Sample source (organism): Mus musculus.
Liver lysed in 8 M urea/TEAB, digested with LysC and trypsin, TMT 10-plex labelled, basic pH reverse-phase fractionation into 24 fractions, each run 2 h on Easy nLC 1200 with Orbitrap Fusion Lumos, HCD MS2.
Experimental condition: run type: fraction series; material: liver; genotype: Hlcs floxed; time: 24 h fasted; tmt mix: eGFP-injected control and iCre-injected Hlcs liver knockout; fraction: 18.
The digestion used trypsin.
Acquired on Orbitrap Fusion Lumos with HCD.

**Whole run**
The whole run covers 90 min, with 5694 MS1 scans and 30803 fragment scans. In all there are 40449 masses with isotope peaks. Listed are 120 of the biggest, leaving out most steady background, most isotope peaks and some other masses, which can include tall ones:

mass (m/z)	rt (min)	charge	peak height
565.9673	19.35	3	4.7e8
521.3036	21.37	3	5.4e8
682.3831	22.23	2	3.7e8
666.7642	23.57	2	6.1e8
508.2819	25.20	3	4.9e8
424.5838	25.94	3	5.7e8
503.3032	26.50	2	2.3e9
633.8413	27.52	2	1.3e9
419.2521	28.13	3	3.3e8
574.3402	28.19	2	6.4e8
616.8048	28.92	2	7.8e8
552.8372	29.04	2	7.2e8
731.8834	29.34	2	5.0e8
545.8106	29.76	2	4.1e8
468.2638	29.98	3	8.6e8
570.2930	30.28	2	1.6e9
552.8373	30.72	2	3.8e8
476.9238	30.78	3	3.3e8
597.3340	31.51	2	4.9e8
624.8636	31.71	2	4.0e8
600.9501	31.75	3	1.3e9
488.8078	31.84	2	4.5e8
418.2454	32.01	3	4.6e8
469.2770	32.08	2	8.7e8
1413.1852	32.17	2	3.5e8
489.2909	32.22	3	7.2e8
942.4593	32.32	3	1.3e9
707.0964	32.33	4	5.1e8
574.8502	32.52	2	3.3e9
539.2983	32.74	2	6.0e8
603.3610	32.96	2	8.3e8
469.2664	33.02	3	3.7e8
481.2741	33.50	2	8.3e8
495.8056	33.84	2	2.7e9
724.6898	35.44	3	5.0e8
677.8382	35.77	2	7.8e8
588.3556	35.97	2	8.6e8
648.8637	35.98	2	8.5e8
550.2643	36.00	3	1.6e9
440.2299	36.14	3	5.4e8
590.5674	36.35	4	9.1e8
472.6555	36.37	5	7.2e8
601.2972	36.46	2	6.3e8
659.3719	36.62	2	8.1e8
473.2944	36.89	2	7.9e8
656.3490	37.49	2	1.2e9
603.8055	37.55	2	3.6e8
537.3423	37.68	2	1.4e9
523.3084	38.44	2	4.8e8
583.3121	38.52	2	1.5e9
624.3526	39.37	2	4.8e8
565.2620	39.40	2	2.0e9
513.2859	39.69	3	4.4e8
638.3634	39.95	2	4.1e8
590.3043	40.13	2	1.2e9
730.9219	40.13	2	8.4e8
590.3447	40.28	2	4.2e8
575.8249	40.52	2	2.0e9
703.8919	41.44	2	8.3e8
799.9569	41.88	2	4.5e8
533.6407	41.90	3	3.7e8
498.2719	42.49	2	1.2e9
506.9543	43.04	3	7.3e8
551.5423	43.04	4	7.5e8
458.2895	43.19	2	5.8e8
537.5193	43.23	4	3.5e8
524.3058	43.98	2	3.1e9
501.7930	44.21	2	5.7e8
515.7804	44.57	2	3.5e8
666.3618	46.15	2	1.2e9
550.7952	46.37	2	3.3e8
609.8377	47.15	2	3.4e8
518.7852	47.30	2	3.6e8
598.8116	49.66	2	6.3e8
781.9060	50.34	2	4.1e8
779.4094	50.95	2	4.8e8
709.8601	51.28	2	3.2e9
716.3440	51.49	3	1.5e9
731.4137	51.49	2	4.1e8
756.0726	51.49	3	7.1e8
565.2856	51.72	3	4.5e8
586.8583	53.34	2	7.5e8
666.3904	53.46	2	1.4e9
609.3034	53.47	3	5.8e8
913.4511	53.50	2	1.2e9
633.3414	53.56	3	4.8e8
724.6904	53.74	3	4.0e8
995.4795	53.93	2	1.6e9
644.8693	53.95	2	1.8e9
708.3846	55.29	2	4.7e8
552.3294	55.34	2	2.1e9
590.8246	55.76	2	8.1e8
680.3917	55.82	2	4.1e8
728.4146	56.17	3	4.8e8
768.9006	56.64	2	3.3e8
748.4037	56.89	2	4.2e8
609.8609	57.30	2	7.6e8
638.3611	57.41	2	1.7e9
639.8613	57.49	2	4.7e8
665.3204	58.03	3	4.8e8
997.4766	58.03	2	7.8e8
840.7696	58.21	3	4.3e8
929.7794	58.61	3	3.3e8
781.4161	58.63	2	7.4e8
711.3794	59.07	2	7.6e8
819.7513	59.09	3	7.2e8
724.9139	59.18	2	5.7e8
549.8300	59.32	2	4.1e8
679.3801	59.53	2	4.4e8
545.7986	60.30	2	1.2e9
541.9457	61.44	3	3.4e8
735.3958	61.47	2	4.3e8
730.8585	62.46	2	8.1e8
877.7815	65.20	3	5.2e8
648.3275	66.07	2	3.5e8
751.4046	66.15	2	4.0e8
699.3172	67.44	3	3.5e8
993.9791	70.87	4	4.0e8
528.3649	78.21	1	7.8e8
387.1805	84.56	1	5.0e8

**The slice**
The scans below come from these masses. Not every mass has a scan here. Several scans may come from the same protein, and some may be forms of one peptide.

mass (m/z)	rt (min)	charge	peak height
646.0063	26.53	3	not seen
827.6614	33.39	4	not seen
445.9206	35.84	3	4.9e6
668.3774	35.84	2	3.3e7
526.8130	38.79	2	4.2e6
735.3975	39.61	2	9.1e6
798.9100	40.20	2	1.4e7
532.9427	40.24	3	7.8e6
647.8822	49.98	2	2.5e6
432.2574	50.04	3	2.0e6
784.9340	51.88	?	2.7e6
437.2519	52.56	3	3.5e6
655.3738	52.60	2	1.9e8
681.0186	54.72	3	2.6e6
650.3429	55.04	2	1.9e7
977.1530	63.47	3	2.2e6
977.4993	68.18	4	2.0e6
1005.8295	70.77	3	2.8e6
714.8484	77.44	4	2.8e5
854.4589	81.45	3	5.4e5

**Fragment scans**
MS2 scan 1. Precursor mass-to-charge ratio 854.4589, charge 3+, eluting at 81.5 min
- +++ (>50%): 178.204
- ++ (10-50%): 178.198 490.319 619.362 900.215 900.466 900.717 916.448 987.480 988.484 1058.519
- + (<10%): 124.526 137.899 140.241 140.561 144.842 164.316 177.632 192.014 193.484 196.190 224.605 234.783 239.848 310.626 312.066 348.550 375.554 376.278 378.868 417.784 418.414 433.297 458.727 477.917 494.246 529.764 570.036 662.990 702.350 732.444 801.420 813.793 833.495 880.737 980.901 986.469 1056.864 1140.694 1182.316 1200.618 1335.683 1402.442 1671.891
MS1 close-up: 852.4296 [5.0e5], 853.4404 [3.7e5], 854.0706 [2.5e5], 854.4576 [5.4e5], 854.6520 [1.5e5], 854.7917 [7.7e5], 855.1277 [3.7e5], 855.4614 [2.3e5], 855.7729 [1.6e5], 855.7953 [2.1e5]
Candidates, best first:
#1 [+229.1629]-EVDEVDAALSDLEITLEGGK[+229.1629] 0.99
Fragment annotation:
376.278  y1
433.297  y2
490.319  y3
619.362  y4
702.350  b4
732.444  y5
801.420  b5
833.495  y6
916.448  b6
987.480  b7
988.484  b7 iso1
1058.519  b8

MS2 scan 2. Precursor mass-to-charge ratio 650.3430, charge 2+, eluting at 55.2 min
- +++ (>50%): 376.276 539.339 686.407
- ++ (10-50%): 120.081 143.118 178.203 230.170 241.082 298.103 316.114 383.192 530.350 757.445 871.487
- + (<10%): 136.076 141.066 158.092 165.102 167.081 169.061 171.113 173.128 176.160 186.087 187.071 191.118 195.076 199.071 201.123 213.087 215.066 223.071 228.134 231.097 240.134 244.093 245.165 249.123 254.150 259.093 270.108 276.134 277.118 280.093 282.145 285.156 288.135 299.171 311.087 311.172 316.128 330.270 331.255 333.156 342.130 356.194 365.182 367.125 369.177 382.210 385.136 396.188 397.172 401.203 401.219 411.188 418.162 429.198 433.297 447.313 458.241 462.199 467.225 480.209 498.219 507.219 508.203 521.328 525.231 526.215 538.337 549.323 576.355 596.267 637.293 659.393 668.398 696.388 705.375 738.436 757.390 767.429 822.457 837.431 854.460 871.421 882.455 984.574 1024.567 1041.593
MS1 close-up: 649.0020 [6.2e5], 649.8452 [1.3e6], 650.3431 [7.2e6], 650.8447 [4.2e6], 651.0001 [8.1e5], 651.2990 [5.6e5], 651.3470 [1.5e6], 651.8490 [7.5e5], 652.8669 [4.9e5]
Candidates, best first:
#1 EEGLNAFYK[+229.1629] 0.99
Fragment annotation:
120.081  imm F
136.076  imm Y
143.118  int(GL-CO)
158.092  int(NA-CO)
169.061  int(EG-H2O)
171.113  int(GL)
186.087  int(NA)
187.071  int(EG)
228.134  int(LN)
230.170  intact tag
231.097  a2
241.082  b2-H2O
259.093  b2
285.156  int(GLN)
298.103  b3-H2O
299.171  int(LNA)
316.114  b3
333.156  int(NAF)
356.194  int(GLNA)
376.276  y1
401.203  a4
411.188  b4-H2O
429.198  b4
521.328  y2-H2O
525.231  b5-H2O
526.215  b5-NH3
539.339  y2
596.267  b6-H2O
668.398  y3-H2O
686.407  y3
757.445  y4
854.460  y5-NH3
871.487  y5
984.574  y6
1024.567  y7-NH3
1041.593  y7

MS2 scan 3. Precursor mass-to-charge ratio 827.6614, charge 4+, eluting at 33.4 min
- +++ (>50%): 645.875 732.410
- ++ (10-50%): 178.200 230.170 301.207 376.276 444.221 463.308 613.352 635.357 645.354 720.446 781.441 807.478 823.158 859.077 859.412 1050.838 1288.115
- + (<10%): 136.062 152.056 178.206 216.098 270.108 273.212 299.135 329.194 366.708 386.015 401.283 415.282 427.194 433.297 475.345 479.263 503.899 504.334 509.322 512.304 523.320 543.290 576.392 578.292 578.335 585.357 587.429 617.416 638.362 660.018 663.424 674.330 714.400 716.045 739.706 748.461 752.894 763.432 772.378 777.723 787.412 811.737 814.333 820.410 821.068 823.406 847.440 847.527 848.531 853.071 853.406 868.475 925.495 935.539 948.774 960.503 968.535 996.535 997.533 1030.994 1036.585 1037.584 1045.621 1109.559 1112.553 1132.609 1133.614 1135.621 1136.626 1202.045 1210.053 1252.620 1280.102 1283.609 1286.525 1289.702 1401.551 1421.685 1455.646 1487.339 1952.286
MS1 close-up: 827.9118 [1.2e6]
Candidates, best first:
#1 [+229.1629]-K[+229.1629]IESEEDTNQERSPDNEDPGDSK[+229.1629] with an M+1 precursor 0.99
Fragment annotation:
230.170  intact tag
270.108  int(DPG)
366.708  y5++
376.276  y1
415.282  b3++
463.308  y2
523.320  b5++
578.335  y3
587.429  b1
635.357  y4
645.354  b7++
714.400  y5-H2O
732.410  y5
739.706  b15+++
752.894  b9++
777.723  b16+++
823.158  parent-NH3++++
823.406  parent-NH3++++ iso1
847.440  y6
859.077  b18+++
859.412  b18+++ iso1
948.774  b21+++
1045.621  b5
1288.115  b18++
1289.702  b7

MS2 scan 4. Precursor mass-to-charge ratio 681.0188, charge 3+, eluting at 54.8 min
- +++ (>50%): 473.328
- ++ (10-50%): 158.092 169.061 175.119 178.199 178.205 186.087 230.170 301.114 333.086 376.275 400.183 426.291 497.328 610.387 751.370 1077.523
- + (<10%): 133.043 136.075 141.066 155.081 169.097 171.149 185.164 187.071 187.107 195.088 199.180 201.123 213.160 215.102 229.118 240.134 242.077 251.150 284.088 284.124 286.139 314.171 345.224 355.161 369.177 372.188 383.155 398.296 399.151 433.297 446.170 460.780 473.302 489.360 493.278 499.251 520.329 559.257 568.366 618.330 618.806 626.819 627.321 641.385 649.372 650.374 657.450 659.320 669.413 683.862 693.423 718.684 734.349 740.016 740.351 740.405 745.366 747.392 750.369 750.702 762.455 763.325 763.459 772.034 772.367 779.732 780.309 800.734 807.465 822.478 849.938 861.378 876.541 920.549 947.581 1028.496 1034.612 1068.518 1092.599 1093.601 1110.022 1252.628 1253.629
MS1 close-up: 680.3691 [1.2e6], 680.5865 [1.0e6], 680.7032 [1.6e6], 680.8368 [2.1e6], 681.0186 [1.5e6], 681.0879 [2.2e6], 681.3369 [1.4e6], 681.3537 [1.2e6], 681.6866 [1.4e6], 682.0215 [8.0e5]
Candidates, best first:
#1 NADVVLLC[+57.0215]GDLNM[+15.9949]HPK[+229.1629] 0.90
Fragment annotation:
133.043  imm C(cam)
158.092  a2
169.061  b2-NH3
186.087  b2
230.170  intact tag
284.088  b3-NH3
286.139  int(ADV)
301.114  b3
314.171  int(DVV)
333.086  int(C[+57.0215]GD)
372.188  a4
376.275  y1
383.155  b4-NH3
400.183  b4
446.170  int(LC[+57.0215]GD)
473.328  y2
499.251  b5
610.387  y3
693.423  y4-CH4SO
807.465  y5-CH4SO
920.549  y6-CH4SO
1092.599  y8-CH4SO
1252.628  y9-CH4SO
1253.629  y9-CH4SO iso1

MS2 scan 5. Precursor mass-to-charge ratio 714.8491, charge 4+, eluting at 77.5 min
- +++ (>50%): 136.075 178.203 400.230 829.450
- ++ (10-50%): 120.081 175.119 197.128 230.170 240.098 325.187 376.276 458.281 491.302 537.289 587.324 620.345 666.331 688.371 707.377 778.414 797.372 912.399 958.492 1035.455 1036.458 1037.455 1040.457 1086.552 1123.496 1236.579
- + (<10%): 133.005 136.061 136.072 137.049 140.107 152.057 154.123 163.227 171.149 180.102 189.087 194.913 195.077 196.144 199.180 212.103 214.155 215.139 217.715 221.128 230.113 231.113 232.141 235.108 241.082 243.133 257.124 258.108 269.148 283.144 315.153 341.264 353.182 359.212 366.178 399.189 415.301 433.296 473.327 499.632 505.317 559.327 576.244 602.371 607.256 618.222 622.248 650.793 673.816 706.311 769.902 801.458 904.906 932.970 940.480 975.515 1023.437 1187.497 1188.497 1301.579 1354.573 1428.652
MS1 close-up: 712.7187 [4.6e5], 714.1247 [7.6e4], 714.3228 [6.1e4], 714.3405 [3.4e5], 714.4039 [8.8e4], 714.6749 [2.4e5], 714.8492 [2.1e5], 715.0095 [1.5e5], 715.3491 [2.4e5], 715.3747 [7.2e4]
Candidates, best first:
#1 [+229.1629]-EVEELEQLTQQLM[+15.9949]QDMEHPQR 0.99
Fragment annotation:
175.119  y1
230.170  intact tag
269.148  y4++
359.212  b1
399.189  y6++
400.230  y3
458.281  b2
537.289  y4
559.327  a3
587.324  b3
650.793  y10++
666.331  y5
706.311  y11-NH3++
797.372  y6
801.458  a5
829.450  b5
912.399  y7
940.480  b6-H2O
958.492  b6
1023.437  y8-NH3
1040.457  y8
1086.552  b7
1123.496  y9-CH4SO
1187.497  y9
1188.497  y9 iso1
1236.579  y10-CH4SO

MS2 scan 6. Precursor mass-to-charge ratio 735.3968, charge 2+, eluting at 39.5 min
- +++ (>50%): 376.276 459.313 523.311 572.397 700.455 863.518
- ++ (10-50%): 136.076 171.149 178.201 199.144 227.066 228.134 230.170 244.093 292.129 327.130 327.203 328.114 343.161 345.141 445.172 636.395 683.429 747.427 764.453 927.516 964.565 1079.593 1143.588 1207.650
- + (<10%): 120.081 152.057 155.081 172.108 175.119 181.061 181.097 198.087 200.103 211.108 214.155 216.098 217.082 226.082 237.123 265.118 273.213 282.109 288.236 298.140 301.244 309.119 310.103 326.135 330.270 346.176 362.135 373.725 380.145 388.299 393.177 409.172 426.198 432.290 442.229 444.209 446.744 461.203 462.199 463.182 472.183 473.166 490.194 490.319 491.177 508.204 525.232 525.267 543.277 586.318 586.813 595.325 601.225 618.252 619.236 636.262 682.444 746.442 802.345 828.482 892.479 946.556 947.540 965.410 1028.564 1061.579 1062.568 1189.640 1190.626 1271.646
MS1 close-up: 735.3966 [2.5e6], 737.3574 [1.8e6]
Candidates, best first:
#1 VVQDTYQIM[+15.9949]K[+229.1629] 0.99
Fragment annotation:
136.076  imm Y
171.149  a2
199.144  b2
230.170  intact tag
327.130  int(QDT-H2O)
327.203  b3
343.161  int(VQD)
345.141  int(QDT)
362.135  int(DTY-H2O)
376.276  y1
380.145  int(DTY)
393.177  int(TYQ)
442.229  b4
444.209  int(VQDT)
459.313  y2-CH4SO
508.204  int(QDTY)
523.311  y2
525.267  b5-H2O
543.277  b5
572.397  y3-CH4SO
636.395  y3
700.455  y4-CH4SO
746.442  y4-H2O
747.427  y4-NH3
764.453  y4
863.518  y5-CH4SO
927.516  y5
964.565  y6-CH4SO
1028.564  y6
1079.593  y7-CH4SO
1143.588  y7
1207.650  y8-CH4SO
1271.646  y8

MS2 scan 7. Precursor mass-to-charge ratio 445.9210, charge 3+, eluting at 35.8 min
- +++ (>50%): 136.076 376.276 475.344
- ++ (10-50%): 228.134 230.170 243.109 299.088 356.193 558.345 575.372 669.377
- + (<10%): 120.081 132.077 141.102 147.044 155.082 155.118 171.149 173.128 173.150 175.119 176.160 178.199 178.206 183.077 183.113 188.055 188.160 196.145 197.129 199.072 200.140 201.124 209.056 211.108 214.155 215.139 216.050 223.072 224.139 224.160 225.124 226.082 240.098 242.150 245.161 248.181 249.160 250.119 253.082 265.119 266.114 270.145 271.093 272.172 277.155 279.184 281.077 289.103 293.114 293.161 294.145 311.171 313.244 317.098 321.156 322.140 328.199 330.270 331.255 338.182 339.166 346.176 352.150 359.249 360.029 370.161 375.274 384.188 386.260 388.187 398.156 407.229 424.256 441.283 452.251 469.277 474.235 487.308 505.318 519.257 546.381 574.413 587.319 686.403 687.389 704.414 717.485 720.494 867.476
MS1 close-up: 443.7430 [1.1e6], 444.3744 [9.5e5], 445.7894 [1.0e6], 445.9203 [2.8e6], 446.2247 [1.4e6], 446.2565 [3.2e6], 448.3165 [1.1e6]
Candidates, best first:
#1 INQLYEQAK[+229.1629] 0.99
Fragment annotation:
136.076  imm Y
200.140  a2
211.108  b2-NH3
214.155  int(QL-CO)
224.160  y2++
228.134  b2
230.170  intact tag
242.150  int(QL)
243.109  int(NQ)
249.160  int(LY-CO)
265.119  int(YE-CO)
277.155  int(LY)
293.114  int(YE)
328.199  a3
338.182  b3-H2O
339.166  b3-NH3
356.193  b3
359.249  y1-NH3
376.276  y1
441.283  a4
452.251  b4-NH3
469.277  b4
519.257  int(NQLY)
558.345  y3-NH3
575.372  y3
686.403  y4-H2O
687.389  y4-NH3
704.414  y4
867.476  y5

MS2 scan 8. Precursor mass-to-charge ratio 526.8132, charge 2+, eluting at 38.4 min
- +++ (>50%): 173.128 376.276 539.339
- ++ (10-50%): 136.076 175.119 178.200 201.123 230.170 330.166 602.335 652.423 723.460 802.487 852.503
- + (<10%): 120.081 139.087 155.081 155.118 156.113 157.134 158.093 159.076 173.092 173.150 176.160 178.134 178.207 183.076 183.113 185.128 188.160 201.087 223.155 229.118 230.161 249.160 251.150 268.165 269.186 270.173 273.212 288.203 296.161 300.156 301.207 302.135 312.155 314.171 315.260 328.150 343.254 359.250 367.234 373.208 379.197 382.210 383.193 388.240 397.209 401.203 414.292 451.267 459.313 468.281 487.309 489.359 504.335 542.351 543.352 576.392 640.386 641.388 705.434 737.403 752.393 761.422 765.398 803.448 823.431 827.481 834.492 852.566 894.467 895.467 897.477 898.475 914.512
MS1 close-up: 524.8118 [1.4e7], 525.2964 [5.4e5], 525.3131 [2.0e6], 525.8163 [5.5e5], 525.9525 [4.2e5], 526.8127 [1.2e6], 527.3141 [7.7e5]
Candidates, best first:
#1 TVEALYK[+229.1629] 0.98
Fragment annotation:
136.076  imm Y
157.134  int(AL-CO)
173.092  int(EA-CO)
173.128  a2
183.076  int(EA-H2O)
183.113  b2-H2O
185.128  int(AL)
201.087  int(EA)
201.123  b2
229.118  int(VE)
230.170  intact tag
296.161  int(EAL-H2O)
300.156  int(VEA)
312.155  b3-H2O
314.171  int(EAL)
330.166  b3
359.250  y1-NH3
373.208  a4
376.276  y1
383.193  b4-H2O
401.203  b4
539.339  y2
652.423  y3
723.460  y4
834.492  y5-H2O
852.503  y5

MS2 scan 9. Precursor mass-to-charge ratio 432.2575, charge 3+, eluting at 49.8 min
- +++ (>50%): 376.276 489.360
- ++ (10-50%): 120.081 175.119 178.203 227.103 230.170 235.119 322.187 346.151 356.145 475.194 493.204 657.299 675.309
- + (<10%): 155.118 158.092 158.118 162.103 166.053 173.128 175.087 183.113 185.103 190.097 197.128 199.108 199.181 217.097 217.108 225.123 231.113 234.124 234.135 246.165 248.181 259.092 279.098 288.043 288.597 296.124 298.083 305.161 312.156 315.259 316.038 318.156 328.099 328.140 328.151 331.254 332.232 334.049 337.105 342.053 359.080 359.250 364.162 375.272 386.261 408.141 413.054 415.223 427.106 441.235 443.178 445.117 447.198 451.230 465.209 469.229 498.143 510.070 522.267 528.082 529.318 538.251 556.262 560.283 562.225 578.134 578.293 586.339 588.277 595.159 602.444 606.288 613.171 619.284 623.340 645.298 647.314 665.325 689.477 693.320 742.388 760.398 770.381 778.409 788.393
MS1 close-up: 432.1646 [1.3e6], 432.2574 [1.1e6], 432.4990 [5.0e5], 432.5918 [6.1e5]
Candidates, best first:
#1 HPEELSLLK[+229.1629] 0.99
Fragment annotation:
199.108  int(PE-CO)
217.108  b2-H2O
227.103  int(PE)
230.170  intact tag
235.119  b2
259.092  int(EE)
346.151  b3-H2O
356.145  int(PEE)
359.250  y1-NH3
364.162  b3
376.276  y1
465.209  a4
469.229  int(PEEL)
475.194  b4-H2O
489.360  y2
493.204  b4
556.262  int(PEELS)
578.293  a5
588.277  b5-H2O
602.444  y3
606.288  b5
665.325  a6
675.309  b6-H2O
689.477  y4
693.320  b6
788.393  b7-H2O

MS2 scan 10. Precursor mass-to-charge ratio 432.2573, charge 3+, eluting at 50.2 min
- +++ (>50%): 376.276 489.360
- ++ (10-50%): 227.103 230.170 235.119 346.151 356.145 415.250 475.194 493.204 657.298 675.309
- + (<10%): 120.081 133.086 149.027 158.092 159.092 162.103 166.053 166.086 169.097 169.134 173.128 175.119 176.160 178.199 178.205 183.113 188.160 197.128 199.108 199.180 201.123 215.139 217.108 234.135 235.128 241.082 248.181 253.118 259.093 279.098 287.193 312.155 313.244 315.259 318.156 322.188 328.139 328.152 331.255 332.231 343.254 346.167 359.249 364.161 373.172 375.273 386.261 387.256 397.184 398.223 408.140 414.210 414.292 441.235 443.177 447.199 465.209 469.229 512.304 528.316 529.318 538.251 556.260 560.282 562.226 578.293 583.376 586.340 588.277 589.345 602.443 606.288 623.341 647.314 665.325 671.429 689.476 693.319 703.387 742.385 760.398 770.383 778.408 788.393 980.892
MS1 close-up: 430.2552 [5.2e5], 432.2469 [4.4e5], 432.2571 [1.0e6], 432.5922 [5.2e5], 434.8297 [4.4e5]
The same precursor as scan 9 and at about the same time. Recurring here: scan 9's b3, b4, b5, b6, y1, y2, y3 and y4.
Candidates, best first:
#1 HPEELSLLK[+229.1629] 0.99
Fragment annotation:
173.128  int(LS-CO)
183.113  int(LS-H2O)
199.108  int(PE-CO)
201.123  int(LS)
217.108  b2-H2O
227.103  int(PE)
230.170  intact tag
235.119  b2
241.082  int(EE-H2O)
259.093  int(EE)
346.151  b3-H2O
356.145  int(PEE)
359.249  y1-NH3
364.161  b3
376.276  y1
465.209  a4
469.229  int(PEEL)
475.194  b4-H2O
489.360  y2
493.204  b4
556.260  int(PEELS)
578.293  a5
588.277  b5-H2O
602.443  y3
606.288  b5
665.325  a6
675.309  b6-H2O
689.476  y4
693.319  b6
788.393  b7-H2O

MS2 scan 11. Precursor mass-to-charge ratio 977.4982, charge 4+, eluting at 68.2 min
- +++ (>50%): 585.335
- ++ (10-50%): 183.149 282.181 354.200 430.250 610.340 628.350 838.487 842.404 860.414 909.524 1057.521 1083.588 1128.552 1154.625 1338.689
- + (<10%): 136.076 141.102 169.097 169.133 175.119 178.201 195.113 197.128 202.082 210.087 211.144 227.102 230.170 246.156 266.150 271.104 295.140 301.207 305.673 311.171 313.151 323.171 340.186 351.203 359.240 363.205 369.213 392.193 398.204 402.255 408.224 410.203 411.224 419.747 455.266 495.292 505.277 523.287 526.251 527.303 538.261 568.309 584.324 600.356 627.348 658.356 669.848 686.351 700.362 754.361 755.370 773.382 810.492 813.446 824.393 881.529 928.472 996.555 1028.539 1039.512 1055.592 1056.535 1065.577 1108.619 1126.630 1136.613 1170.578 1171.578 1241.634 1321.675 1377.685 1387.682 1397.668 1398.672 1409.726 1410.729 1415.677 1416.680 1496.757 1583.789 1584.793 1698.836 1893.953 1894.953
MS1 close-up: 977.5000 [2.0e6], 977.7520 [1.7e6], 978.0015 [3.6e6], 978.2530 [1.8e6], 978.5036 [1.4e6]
Candidates, best first:
#1 [+229.1629]-AEPTPLASSAPPAGSLYSSPVNSSAPLAEDIDPELAR 0.99
Fragment annotation:
136.076  imm Y
141.102  int(AP-CO)
169.097  int(AP)
169.133  int(PV-CO)
175.119  y1
183.149  int(PL-CO)
195.113  int(PP)
197.128  int(PV)
202.082  int(NS)
211.144  int(PL)
227.102  int(EP)
230.170  intact tag
246.156  y2
266.150  int(APP)
282.181  int(PLA)
301.207  b1
311.171  int(PVN)
313.151  int(PAGS)
323.171  int(PPAG)
340.186  int(PEL)
359.240  y3
369.213  int(PLAS)
398.204  int(SPVN)
402.255  a2
410.203  int(PPAGS)
411.224  int(PLAE)
430.250  b2
523.287  int(PPAGSL)
526.251  int(PLAED)
527.303  b3
568.309  y5-NH3
585.335  y5
600.356  a4
610.340  b4-H2O
628.350  b4
669.848  y12++
700.362  y6
810.492  a6
813.446  y7
838.487  b6
881.529  a7
909.524  b7
928.472  y8
996.555  b8
1039.512  y9-H2O
1055.592  a9
1057.521  y9
1065.577  b9-H2O
1083.588  b9
1126.630  a10
1128.552  y10
1136.613  b10-H2O
1154.625  b10
1241.634  y11
1338.689  y12
1409.726  y13
1410.729  y13 iso1
1496.757  y14
1583.789  y15
1584.793  y15 iso1
1893.953  y18
1894.953  y18 iso1

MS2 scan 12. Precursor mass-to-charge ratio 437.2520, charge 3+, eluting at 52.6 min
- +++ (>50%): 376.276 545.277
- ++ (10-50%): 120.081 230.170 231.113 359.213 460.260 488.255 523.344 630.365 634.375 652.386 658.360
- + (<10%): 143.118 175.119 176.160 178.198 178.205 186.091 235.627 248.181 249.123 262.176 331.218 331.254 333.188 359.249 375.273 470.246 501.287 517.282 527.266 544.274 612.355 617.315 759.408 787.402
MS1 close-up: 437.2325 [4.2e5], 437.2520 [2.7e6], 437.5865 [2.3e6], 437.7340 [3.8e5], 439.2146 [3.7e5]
Candidates, best first:
#1 [+229.1629]-EEGIEFK[+229.1629] 0.99
Fragment annotation:
120.081  imm F
230.170  intact tag
262.176  y2++
331.218  a1
359.213  b1
359.249  y1-NH3
376.276  y1
460.260  a2
470.246  b2-H2O
488.255  b2
517.282  a3
523.344  y2
527.266  b3-H2O
545.277  b3
630.365  a4
634.375  y3-H2O
652.386  y3
658.360  b4
759.408  a5
787.402  b5

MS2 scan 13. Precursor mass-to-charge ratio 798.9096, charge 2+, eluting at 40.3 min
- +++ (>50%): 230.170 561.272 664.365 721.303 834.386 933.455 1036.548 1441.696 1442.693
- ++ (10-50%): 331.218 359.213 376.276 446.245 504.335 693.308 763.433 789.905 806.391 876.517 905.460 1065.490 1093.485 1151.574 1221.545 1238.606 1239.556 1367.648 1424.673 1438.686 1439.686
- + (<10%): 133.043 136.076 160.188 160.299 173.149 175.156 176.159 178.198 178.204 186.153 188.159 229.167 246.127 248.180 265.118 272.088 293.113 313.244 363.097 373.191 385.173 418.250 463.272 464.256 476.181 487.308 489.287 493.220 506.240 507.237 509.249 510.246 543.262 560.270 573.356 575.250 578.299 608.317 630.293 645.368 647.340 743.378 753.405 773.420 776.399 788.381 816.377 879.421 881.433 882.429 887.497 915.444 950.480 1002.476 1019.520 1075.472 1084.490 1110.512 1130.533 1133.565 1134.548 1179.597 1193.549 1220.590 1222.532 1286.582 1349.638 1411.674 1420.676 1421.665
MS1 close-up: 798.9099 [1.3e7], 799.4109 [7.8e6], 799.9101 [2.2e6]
Candidates, best first:
#1 [+229.1629]-ESDC[+57.0215]LVC[+57.0215]QK[+229.1629] 0.99
Fragment annotation:
133.043  imm C(cam)
230.170  intact tag
331.218  a1
359.213  b1
363.097  int(SDC[+57.0215])
373.191  int(C[+57.0215]LV)
376.276  y1
418.250  a2
446.245  b2
476.181  int(SDC[+57.0215]L)
487.308  y2-NH3
504.335  y2
543.262  b3-H2O
561.272  b3
647.340  y3-NH3
664.365  y3
693.308  a4
721.303  b4
763.433  y4
789.905  parent-H2O++
806.391  a5
816.377  b5-H2O
834.386  b5
876.517  y5
905.460  a6
915.444  b6-H2O
933.455  b6
1019.520  y6-NH3
1036.548  y6
1065.490  a7
1075.472  b7-H2O
1093.485  b7
1133.565  y7-H2O
1134.548  y7-NH3
1151.574  y7
1193.549  a8
1220.590  y8-H2O
1221.545  b8
1238.606  y8

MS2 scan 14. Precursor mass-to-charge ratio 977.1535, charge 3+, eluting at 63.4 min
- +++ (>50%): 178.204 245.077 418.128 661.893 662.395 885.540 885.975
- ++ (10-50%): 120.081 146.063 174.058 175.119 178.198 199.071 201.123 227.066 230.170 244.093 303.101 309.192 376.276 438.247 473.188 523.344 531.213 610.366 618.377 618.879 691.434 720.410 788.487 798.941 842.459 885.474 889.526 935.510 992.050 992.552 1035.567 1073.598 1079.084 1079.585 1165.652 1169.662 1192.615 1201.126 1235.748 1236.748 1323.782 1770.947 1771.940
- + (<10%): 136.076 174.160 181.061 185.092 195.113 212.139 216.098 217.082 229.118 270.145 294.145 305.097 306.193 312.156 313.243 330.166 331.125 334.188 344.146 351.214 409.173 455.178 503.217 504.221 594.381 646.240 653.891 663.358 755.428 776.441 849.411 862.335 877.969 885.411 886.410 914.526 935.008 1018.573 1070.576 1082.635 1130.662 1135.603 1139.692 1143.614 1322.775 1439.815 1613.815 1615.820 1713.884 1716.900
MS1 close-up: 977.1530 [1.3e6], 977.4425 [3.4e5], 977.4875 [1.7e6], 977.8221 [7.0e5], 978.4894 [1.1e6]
Candidates, best first:
#1 [+42.0106]-MEDIDQSSLVSSSADSPPRPPPAFK[+229.1629] 0.99
Fragment annotation:
120.081  imm F
146.063  a1
174.058  b1
230.170  intact tag
303.101  b2
331.125  int(DQS)
344.146  int(DID)
351.214  int(PPR)
376.276  y1
418.128  b3
438.247  int(SPPR)
473.188  int(EDID)
503.217  a4
523.344  y2
531.213  b4
594.381  y3
618.377  y9++
646.240  b5
661.893  y10++
662.395  y10++ iso1
691.434  y4
788.487  y5
885.474  y15++
885.540  y6
935.008  y16++
1235.748  y9
1322.775  y10

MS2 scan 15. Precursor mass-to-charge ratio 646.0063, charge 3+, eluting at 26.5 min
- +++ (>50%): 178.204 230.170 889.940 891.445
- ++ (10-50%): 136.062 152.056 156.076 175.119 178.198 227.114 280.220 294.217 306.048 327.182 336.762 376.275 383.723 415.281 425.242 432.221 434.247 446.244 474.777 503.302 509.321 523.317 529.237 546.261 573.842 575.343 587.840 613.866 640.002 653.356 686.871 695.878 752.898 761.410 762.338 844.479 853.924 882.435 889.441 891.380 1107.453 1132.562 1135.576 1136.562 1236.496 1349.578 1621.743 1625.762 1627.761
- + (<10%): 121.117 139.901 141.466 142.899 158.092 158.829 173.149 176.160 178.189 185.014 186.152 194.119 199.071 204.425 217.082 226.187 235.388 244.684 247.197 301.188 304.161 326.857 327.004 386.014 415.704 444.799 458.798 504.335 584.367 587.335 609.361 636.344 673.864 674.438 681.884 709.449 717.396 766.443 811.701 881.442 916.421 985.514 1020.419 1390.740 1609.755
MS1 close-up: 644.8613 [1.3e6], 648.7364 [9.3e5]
Candidates, best first:
#1 [+229.1629]-K[+229.1629]IESEEDTNQER 0.99
Fragment annotation:
158.092  y1-NH3
175.119  y1
230.170  intact tag
294.217  b1++
304.161  y2
415.281  b3++
432.221  y3
458.798  b4++
523.317  b5++
529.237  y4-NH3
546.261  y4
587.840  b6++
636.344  b7-H2O++
640.002  parent-H2O+++
686.871  b8-H2O++
695.878  b8++
752.898  b9++
762.338  y6
881.442  b11++
891.380  y7
1020.419  y8
1107.453  y9
1236.496  y10
1349.578  y11
1390.740  b8

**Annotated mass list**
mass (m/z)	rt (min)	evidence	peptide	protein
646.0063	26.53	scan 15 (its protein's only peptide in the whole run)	[+229.1629]-K[+229.1629]IESEEDTNQER	Golph3l (rests on one peptide)
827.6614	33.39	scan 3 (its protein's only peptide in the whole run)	[+229.1629]-K[+229.1629]IESEEDTNQERSPDNEDPGDSK[+229.1629] with an M+1 precursor	Golph3l (rests on one peptide)
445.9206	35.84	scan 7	INQLYEQAK[+229.1629]	Fermt2
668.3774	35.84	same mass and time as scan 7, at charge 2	INQLYEQAK[+229.1629]	Fermt2
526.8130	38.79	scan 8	TVEALYK[+229.1629]	Slc25a3
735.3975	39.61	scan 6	VVQDTYQIM[+15.9949]K[+229.1629]	Hgs
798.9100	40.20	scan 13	[+229.1629]-ESDC[+57.0215]LVC[+57.0215]QK[+229.1629]	Egfr
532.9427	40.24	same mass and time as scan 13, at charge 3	[+229.1629]-ESDC[+57.0215]LVC[+57.0215]QK[+229.1629]	Egfr
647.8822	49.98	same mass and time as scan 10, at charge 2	HPEELSLLK[+229.1629]	Fermt2
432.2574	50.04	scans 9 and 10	HPEELSLLK[+229.1629]	Fermt2
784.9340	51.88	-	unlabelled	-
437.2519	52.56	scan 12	[+229.1629]-EEGIEFK[+229.1629]	Dld
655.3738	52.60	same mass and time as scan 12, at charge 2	[+229.1629]-EEGIEFK[+229.1629]	Dld
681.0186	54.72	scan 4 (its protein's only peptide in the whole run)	NADVVLLC[+57.0215]GDLNM[+15.9949]HPK[+229.1629]	Smpd2 (rests on one peptide)
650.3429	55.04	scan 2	EEGLNAFYK[+229.1629]	Slc25a3
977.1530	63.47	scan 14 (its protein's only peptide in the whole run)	[+42.0106]-MEDIDQSSLVSSSADSPPRPPPAFK[+229.1629]	Rtn4 (rests on one peptide)
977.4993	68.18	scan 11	[+229.1629]-AEPTPLASSAPPAGSLYSSPVNSSAPLAEDIDPELAR	Hgs
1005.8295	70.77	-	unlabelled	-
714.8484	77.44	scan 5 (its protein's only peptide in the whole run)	[+229.1629]-EVEELEQLTQQLM[+15.9949]QDMEHPQR	Zyx (rests on one peptide)
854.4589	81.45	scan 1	[+229.1629]-EVDEVDAALSDLEITLEGGK[+229.1629]	Fermt2

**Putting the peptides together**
- Scans 1, 7, 9 and 10: 3 peptides of Fermitin family homolog 2 (Fermt2, Q8CIB5). These scans cover residues 134-142, 291-299 and 342-361 of its 680 residues.
- Scans 2 and 8: 2 peptides of Solute carrier family 25 member 3 (Slc25a3, Q8VEM8). These scans cover residues 205-213 and 236-242 of its 357 residues.
- Scans 3 and 15: 2 peptides of Golgi phosphoprotein 3-like (Golph3l, Q8R088). These scans cover residues 20-42 of its 285 residues.
- Scans 6 and 11: 2 peptides of Hepatocyte growth factor-regulated tyrosine kinase substrate (Hgs, Q99LI8). These scans cover residues 127-136 and 292-328 of its 775 residues.